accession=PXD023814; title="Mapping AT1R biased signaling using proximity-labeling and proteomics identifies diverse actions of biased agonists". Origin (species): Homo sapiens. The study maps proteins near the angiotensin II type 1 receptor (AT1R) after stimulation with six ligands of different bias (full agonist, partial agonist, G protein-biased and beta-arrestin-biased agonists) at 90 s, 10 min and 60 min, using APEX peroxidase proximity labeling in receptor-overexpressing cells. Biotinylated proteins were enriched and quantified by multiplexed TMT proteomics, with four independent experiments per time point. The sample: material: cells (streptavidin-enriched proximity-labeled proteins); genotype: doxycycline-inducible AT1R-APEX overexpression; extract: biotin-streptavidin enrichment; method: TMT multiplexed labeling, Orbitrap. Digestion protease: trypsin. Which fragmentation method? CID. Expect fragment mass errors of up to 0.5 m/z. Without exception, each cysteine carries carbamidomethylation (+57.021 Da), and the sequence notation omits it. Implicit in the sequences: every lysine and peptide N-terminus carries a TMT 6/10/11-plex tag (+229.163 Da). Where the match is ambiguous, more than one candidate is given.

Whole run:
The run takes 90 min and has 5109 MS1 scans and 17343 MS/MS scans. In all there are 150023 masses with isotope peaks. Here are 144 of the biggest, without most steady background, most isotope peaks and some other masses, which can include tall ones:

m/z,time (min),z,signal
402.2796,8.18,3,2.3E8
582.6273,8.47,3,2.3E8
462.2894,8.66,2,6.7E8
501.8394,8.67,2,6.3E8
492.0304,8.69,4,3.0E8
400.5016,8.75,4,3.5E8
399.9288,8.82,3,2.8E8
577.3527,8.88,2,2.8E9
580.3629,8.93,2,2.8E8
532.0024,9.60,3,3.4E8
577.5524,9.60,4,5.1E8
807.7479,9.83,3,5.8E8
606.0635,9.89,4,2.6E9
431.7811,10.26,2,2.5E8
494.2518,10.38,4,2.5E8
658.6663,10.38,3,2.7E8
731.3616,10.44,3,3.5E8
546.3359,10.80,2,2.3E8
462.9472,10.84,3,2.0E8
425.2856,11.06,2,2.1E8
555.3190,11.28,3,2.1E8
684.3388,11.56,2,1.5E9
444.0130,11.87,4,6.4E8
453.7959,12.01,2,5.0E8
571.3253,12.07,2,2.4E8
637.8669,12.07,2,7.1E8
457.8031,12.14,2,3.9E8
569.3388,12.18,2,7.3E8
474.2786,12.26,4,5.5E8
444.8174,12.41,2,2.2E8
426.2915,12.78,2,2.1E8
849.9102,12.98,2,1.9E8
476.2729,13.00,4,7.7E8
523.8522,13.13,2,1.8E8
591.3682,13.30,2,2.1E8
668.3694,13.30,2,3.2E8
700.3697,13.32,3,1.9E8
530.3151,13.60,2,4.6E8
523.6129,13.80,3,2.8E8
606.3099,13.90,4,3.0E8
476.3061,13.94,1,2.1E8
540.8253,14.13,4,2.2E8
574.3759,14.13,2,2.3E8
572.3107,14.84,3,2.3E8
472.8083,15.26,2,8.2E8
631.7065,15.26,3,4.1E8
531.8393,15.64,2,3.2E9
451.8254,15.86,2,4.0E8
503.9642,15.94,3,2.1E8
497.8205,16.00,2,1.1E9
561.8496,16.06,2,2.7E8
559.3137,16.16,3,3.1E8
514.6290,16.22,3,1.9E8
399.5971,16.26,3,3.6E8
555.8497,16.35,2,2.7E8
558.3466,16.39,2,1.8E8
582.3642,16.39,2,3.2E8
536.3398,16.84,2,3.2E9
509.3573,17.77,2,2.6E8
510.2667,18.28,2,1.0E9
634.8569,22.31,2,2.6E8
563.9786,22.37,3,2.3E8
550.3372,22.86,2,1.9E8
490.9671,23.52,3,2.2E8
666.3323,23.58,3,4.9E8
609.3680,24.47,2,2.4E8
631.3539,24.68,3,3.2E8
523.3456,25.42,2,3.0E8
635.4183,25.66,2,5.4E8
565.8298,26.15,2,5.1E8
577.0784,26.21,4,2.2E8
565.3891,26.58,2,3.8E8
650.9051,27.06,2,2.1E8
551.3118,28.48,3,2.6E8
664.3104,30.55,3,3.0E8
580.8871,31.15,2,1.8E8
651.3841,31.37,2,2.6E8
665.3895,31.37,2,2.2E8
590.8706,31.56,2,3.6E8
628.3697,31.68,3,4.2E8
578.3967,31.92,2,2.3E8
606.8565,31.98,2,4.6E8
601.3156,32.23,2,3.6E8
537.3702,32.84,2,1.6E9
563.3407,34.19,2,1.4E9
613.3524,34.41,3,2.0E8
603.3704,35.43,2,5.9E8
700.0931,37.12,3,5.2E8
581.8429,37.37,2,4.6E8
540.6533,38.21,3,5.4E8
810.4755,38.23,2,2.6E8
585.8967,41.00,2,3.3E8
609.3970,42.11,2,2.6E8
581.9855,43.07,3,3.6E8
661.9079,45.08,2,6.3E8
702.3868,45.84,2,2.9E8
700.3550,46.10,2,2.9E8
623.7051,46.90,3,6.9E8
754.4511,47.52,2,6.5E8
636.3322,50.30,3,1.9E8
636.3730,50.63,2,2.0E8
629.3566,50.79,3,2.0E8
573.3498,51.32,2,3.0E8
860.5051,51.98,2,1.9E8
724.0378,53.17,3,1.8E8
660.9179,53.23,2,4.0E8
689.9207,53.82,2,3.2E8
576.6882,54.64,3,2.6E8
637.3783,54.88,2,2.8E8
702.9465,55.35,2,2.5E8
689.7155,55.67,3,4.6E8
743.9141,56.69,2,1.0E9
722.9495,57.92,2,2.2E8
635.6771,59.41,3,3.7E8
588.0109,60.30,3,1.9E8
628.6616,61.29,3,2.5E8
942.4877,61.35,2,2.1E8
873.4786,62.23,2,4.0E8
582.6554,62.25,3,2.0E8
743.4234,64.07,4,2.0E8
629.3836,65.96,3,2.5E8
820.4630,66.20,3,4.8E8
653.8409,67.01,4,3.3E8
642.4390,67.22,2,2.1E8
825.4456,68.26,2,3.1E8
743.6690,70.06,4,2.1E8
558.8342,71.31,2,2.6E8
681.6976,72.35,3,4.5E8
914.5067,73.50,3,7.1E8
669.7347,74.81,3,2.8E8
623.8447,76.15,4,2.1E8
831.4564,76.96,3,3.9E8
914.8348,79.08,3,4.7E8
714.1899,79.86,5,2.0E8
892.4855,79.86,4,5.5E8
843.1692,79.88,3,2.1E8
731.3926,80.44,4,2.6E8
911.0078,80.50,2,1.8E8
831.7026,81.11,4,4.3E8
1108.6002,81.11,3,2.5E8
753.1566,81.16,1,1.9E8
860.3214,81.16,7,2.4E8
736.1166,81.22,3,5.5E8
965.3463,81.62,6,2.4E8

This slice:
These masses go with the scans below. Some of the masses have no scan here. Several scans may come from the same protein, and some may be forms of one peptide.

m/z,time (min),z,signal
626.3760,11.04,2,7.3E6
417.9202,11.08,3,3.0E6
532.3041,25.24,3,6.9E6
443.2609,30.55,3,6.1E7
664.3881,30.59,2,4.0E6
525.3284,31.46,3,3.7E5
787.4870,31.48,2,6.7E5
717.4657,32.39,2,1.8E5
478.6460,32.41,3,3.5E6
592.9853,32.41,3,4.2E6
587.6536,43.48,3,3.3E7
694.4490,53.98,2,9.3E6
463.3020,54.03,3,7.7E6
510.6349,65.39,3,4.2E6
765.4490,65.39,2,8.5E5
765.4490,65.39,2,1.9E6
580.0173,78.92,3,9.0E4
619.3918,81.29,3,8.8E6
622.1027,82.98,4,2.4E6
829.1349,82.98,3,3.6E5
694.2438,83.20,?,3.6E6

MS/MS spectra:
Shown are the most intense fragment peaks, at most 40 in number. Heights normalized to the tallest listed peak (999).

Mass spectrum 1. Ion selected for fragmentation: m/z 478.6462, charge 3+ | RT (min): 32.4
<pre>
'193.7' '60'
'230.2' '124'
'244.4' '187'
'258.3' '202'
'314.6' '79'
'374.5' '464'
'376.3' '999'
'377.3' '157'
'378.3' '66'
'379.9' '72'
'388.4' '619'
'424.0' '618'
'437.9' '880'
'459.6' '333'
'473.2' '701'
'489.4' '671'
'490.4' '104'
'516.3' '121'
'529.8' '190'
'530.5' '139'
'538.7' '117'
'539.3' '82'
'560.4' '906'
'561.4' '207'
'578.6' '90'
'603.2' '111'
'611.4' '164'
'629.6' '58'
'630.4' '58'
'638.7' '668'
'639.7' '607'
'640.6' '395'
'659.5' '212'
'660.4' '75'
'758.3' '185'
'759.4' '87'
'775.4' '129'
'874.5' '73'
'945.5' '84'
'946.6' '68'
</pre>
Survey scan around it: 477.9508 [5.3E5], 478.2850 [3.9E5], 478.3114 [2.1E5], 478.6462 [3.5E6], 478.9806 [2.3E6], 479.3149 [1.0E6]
Suggested sequence: REIFVAIK
Est. probability: 99%
Source protein: Ephrin type-B receptor 2 (EPHB2, P29323)
Matched peaks:
193.7 b1++
258.3 b2++
314.6 b3++
376.3 y1
377.3 y1 isotope
388.4 b4++
437.9 b5++
489.4 y2
490.4 y2 isotope
529.8 b7++
560.4 y3
561.4 y3 isotope
611.4 b3-NH3
659.5 y4
660.4 y4 isotope
775.4 b4
874.5 b5
945.5 b6

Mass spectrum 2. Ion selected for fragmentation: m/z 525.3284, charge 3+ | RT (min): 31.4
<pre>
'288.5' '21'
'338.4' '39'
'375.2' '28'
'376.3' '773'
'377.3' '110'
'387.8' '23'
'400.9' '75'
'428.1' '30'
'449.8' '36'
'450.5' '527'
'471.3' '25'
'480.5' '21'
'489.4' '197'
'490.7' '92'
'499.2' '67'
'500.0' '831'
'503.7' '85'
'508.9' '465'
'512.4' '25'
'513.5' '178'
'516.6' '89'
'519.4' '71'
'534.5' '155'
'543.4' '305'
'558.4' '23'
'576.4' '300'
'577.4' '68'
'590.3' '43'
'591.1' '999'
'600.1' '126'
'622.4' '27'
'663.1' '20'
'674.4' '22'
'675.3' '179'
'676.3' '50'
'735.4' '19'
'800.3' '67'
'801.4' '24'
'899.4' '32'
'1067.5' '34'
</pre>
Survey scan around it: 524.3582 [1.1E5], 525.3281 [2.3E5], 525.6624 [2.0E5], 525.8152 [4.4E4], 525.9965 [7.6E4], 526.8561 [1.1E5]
Suggested sequence: GVSAAGQVVSLK
Est. probability: 99%
Source protein: Pseudouridylate synthase 1 homolog (PUS1, Q9Y606)
Matched peaks:
338.4 y4++
376.3 y1
377.3 y1 isotope
387.8 y5++
400.9 b7++
450.5 b8++
480.5 y7++
489.4 y2
490.7 b9-H2O++
500.0 b9++
519.4 precursor-H2O+++
534.5 b10-H2O++
543.4 b10++
558.4 y3-H2O
576.4 y3
577.4 y3 isotope
591.1 b11-H2O++
600.1 b11++
675.3 y4
676.3 y4 isotope
800.3 b7
801.4 b7 isotope
899.4 b8
1067.5 b10-H2O

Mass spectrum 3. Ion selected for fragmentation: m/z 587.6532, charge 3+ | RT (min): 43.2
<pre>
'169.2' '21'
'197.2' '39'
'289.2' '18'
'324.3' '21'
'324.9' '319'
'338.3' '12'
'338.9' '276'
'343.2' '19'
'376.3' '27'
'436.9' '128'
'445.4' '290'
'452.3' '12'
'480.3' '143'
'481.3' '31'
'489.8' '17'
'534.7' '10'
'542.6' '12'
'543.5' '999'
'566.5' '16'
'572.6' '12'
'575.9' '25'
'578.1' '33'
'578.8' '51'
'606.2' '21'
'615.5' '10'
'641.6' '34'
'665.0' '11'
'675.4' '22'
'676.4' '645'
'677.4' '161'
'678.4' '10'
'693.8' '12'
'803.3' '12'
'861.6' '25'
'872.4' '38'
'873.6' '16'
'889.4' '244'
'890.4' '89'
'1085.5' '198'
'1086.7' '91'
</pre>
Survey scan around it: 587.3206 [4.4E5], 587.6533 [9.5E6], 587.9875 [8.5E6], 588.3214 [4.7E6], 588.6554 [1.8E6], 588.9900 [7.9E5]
Suggested sequence: LHPVPVPADWMNR
Est. probability: 99%
Source protein: Neurogenic locus notch homolog protein 2 (NOTCH2, Q04721)
Matched peaks:
338.9 b4++
343.2 b1
436.9 b6++
445.4 y7++
480.3 b2
481.3 b2 isotope
543.5 y9++
578.8 b9++
606.2 y4
641.6 y11++
676.4 b4
677.4 b4 isotope
872.4 b6
873.6 b6 isotope
889.4 y7
890.4 y7 isotope
1085.5 y9
1086.7 y9 isotope

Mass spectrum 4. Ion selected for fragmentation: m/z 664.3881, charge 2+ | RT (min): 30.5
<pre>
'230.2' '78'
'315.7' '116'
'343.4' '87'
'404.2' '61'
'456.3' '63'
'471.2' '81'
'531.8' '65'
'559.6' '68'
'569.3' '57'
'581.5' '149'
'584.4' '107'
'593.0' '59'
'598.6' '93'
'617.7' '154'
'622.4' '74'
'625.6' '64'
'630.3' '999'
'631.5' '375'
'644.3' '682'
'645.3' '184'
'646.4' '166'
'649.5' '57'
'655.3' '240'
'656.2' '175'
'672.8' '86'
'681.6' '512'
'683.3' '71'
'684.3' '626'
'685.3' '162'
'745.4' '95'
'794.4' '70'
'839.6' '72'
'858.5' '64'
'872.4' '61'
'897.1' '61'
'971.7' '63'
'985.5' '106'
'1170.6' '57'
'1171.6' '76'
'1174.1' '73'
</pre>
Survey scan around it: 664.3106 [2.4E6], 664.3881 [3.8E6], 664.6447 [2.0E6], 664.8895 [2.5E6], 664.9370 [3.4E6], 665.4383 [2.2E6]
Suggested sequence: ILLDHFANR
Est. probability: 85%
Competing matches: LLLDHFANR, probability 10%
The I/L forms fit the peaks equally well.
Source protein: Neurogenic locus notch homolog protein 2 (NOTCH2, Q04721) (or a close relative)
Matched peaks under the best match:
343.4 b1
456.3 b2
569.3 b3
644.3 y5
645.3 y5 isotope
655.3 precursor-H2O++
684.3 b4
685.3 b4 isotope
872.4 y7
985.5 y8

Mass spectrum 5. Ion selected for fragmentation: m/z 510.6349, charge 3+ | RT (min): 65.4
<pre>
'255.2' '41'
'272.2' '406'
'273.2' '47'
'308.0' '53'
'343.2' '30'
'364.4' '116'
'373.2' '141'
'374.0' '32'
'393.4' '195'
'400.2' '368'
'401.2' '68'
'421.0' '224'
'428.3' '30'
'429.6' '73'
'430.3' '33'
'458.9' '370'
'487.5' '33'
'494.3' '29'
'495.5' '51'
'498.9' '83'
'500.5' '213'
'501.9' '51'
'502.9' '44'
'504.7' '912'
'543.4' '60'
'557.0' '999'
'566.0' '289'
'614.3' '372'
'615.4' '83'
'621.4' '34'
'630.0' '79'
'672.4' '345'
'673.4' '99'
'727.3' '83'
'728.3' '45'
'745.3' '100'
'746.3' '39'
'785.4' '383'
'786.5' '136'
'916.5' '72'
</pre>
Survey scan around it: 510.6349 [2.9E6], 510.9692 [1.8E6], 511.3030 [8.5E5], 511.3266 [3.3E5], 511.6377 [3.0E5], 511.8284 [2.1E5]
Suggested sequence: ISLEIMTLQPR
Est. probability: 99%
Source protein: Flotillin-2 (FLOT2, Q14254)
Matched peaks:
255.2 y2-NH3
272.2 y2
308.0 y5++
343.2 b1
364.4 y6-H2O++
373.2 y6++
393.4 b5++
400.2 y3
401.2 y3 isotope
429.6 y7++
430.3 b2
458.9 b6++
494.3 y8++
500.5 b7-H2O++
504.7 precursor-H2O+++
543.4 b3
557.0 b8-H2O++
566.0 b8++
614.3 y5
615.4 y5 isotope
630.0 b9++
672.4 b4
673.4 b4 isotope
745.3 y6
746.3 y6 isotope
785.4 b5
786.5 b5 isotope
916.5 b6

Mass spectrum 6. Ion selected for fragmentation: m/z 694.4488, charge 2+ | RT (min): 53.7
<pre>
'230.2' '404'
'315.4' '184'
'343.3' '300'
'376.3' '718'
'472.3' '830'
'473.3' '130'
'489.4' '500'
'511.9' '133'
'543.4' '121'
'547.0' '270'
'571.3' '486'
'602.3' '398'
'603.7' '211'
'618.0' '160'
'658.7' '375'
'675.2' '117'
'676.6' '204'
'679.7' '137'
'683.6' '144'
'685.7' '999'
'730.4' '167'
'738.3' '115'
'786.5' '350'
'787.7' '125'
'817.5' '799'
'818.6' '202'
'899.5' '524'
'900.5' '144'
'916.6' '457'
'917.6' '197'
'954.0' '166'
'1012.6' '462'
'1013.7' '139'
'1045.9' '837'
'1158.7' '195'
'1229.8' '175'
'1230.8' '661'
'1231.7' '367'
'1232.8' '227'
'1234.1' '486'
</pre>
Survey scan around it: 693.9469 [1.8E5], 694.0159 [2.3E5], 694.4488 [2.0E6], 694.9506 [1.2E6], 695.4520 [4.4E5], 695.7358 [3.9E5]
Suggested sequence: IEVSQLLK
Est. probability: 95%
Competing matches: LEVSQILK, probability 5%
The I/L forms fit the peaks equally well.
Source protein: Leukocyte surface antigen CD47 (CD47, Q08722) (or a close relative)
Matched peaks under the best match:
343.3 b1
376.3 y1
472.3 b2
473.3 b2 isotope
489.4 y2
543.4 a3
571.3 b3
602.3 y3
685.7 precursor-H2O++
730.4 y4
786.5 b5
817.5 y5
818.6 y5 isotope
899.5 b6
900.5 b6 isotope
916.6 y6
917.6 y6 isotope
1012.6 b7
1013.7 b7 isotope

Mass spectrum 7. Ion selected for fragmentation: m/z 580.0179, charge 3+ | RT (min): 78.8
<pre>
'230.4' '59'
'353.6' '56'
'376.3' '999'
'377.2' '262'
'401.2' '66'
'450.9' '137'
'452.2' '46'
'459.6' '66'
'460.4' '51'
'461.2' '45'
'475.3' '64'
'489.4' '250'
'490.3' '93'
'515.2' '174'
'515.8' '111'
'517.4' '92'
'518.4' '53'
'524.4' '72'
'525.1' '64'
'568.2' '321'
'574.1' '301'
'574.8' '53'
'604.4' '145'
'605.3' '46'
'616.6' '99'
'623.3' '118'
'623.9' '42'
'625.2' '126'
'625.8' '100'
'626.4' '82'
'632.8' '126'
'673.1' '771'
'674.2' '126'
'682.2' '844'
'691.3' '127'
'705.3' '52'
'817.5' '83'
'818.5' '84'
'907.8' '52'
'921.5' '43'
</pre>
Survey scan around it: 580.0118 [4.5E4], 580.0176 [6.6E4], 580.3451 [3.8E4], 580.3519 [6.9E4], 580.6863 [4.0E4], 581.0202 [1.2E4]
Suggested sequence: IFLTLTESDLK
Est. probability: 99%
Source protein: Ankyrin repeat and SAM domain-containing protein 3 (ANKS3, Q6ZW76)
Matched peaks:
376.3 y1
377.2 y1 isotope
450.9 b6-H2O++
452.2 y6-H2O++
489.4 y2
515.8 b7-H2O++ or b7-NH3++
524.4 b7++
568.2 y8++ or b8++
574.1 precursor-H2O+++
604.4 y3
605.3 y3 isotope
616.6 b9-H2O++ or y9-NH3++
625.8 b9++
673.1 b10-H2O++
682.2 b10++
691.3 y4
817.5 b5
921.5 y6

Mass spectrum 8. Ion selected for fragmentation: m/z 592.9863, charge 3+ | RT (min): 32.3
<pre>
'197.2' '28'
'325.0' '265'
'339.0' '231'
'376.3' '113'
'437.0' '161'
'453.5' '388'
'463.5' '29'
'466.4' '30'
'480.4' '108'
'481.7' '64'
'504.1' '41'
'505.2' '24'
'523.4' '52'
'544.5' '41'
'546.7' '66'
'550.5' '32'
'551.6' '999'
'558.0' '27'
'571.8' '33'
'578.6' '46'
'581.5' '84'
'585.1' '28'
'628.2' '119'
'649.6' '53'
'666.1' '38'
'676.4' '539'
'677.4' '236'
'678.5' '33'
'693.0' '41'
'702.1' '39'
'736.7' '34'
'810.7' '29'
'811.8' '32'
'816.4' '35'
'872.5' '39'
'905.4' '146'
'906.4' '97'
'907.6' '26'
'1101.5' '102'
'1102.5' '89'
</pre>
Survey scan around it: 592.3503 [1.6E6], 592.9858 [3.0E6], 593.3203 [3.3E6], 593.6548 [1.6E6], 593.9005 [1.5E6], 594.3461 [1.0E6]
Relative to scan 3, this peptide measures about 16.00 Da heavier. The peaks in common include scan 3's b2, b4, b4++, b6, b6++ and b9++. Shifted by that mass, divided by the ion's charge: that scan's y7 to 905.4, y7++ to 453.5, y9 to 1101.5, y9++ to 551.6.
Suggested sequence: LHPVPVPADWM[+15.9949]NR
Est. probability: 80%
Source protein: Neurogenic locus notch homolog protein 2 (NOTCH2, Q04721), if the peptide is right
Matched peaks:
339.0 b4++
437.0 b6++
453.5 y7++
480.4 b2
551.6 y9++
578.6 b9++
676.4 b4
677.4 b4 isotope
872.5 b6
905.4 y7
906.4 y7 isotope
1101.5 y9
1102.5 y9 isotope

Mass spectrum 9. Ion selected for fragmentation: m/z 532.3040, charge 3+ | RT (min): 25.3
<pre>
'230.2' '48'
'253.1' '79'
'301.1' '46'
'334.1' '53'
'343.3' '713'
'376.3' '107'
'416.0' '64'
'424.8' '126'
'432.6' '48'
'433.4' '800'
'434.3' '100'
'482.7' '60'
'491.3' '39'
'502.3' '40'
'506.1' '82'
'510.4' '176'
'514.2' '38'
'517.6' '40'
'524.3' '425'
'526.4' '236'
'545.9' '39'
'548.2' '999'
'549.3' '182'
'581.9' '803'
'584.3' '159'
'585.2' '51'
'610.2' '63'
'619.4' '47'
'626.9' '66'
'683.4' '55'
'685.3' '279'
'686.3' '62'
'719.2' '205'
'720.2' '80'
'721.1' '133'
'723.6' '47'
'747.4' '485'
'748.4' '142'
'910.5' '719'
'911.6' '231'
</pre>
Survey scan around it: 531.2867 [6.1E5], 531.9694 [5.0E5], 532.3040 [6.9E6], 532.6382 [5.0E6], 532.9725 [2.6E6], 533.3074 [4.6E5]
Suggested sequence: LLGAYYHDGK
Est. probability: 99%
Source protein: Serine/threonine-protein kinase 10 (STK10, O94804)
Matched peaks:
343.3 b1
376.3 y1
424.8 y5++
433.4 y2
434.3 y2 isotope
506.1 y6++
524.3 b7++
526.4 precursor-H2O+++
548.2 y3
549.3 y3 isotope
581.9 b8++
584.3 b4
585.2 b4 isotope
626.9 y9++
685.3 y4
686.3 y4 isotope
747.4 b5
748.4 b5 isotope
910.5 b6
911.6 b6 isotope

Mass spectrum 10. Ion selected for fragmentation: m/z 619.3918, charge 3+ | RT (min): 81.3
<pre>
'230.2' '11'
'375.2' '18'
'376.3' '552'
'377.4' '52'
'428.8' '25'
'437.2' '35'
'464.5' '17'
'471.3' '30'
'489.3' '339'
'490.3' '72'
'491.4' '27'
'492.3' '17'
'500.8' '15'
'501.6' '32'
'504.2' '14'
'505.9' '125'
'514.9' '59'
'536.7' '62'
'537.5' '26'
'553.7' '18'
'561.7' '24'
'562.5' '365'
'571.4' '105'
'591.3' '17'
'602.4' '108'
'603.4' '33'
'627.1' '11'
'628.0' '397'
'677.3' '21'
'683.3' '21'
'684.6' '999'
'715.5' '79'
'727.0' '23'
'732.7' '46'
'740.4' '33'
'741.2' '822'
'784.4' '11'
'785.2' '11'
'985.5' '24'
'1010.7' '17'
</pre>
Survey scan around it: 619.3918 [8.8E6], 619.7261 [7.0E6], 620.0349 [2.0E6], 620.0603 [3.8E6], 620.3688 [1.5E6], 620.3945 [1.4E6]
Suggested sequence: AVNNVEATLLLLK
Est. probability: 99%
Source protein: Neurogenic locus notch homolog protein 2 (NOTCH2, Q04721)
Matched peaks:
376.3 y1
377.4 y1 isotope
428.8 b6++
471.3 y2-H2O
489.3 y2
490.3 y2 isotope
505.9 b8-H2O++
514.9 b8++
562.5 b9-H2O++
571.4 b9++
602.4 y3
603.4 y3 isotope
628.0 b10++
684.6 b11++
715.5 y4
741.2 b12++

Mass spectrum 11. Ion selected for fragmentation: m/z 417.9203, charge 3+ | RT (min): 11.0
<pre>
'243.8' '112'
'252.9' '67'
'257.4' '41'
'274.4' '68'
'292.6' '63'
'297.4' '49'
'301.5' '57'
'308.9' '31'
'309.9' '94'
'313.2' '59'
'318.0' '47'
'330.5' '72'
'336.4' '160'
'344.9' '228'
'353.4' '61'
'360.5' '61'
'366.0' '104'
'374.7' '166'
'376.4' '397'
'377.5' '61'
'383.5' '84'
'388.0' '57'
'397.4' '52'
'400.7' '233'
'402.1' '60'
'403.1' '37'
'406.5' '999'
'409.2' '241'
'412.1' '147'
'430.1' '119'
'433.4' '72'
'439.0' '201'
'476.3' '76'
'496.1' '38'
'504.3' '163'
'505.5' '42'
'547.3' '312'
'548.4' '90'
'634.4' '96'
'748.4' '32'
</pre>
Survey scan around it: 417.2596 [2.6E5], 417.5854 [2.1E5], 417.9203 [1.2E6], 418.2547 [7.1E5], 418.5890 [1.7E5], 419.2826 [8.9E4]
Suggested sequence: FVASNQK
Est. probability: 99%
Source protein: Leukocyte surface antigen CD47 (CD47, Q08722)
Matched peaks:
309.9 y3++
353.4 y4++
366.0 b5-H2O++
374.7 b5++
376.4 y1
377.5 y1 isotope
412.1 precursor-H2O+++
439.0 b6++
476.3 b2
504.3 y2
505.5 y2 isotope
547.3 b3
548.4 b3 isotope
634.4 b4
748.4 b5

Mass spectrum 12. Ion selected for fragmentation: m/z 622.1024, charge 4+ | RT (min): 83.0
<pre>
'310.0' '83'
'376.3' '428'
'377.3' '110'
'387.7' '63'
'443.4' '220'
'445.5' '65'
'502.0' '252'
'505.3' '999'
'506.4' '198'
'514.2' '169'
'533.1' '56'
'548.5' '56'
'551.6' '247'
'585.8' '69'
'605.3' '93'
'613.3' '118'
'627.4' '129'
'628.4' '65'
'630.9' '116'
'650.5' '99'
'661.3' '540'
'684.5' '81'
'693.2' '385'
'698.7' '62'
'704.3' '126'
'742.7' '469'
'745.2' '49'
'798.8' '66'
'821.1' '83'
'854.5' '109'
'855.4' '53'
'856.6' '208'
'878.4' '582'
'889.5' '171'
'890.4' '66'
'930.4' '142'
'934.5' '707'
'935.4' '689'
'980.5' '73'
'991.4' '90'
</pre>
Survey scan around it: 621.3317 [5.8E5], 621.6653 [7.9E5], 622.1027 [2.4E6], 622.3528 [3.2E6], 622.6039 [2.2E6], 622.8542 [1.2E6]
Suggested sequence: GQVLFDLVCEHLNLLEK
Est. probability: 99%
Source protein: Band 4.1-like protein 1 (EPB41L1, Q9H4G0)
Matched peaks:
310.0 y3++
376.3 y1
377.3 y1 isotope
387.7 b5++
505.3 y2
506.4 y2 isotope
514.2 b3
533.1 y11+++
548.5 y7++
551.6 b8++
613.3 y8++
627.4 b4
628.4 b4 isotope
693.2 y9++
742.7 y10++
798.8 y11++
821.1 b12++
856.6 y12++
878.4 b13++
889.5 b6
890.4 b6 isotope
930.4 y13++
934.5 b14++
991.4 b15++

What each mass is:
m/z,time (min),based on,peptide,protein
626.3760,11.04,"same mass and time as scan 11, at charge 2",FVASNQK,CD47
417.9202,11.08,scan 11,FVASNQK,CD47
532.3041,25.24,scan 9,LLGAYYHDGK,STK10
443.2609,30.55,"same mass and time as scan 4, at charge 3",ILLDHFANR,NOTCH2 (or a close relative)
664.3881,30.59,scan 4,ILLDHFANR,NOTCH2 (or a close relative)
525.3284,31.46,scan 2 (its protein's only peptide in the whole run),GVSAAGQVVSLK,PUS1 (rests on one peptide)
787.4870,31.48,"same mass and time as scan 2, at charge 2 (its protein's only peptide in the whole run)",GVSAAGQVVSLK,PUS1 (rests on one peptide)
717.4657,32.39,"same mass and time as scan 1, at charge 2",REIFVAIK,EPHB2
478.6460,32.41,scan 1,REIFVAIK,EPHB2
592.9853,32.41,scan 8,LHPVPVPADWM[+15.9949]NR (uncertain),"NOTCH2, if the peptide is right"
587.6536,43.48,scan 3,LHPVPVPADWMNR,NOTCH2
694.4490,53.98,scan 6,IEVSQLLK,CD47 (or a close relative)
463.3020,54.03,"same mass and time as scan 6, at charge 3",IEVSQLLK,CD47 (or a close relative)
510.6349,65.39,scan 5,ISLEIMTLQPR,FLOT2
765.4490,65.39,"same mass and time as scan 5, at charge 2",ISLEIMTLQPR,FLOT2
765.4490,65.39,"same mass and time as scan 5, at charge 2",ISLEIMTLQPR,FLOT2
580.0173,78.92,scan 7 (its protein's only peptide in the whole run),IFLTLTESDLK,ANKS3 (rests on one peptide)
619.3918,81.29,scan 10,AVNNVEATLLLLK,NOTCH2
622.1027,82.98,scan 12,GQVLFDLVCEHLNLLEK,EPB41L1
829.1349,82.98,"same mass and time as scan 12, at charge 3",GQVLFDLVCEHLNLLEK,EPB41L1
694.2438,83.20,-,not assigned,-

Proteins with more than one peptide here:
- Scans 3, 4 and 10: 3 peptides of Neurogenic locus notch homolog protein 2 (NOTCH2, Q04721). These scans cover residues 1986-1998, 2028-2036 and 2244-2256 of its 2471 residues. 1 of the peptides could also come from a close relative. Scan 8 may belong here too.
- Scans 6 and 11: 2 peptides of Leukocyte surface antigen CD47 (CD47, Q08722). These scans cover residues 86-93 and 291-297 of its 323 residues. 1 of the peptides could also come from a close relative.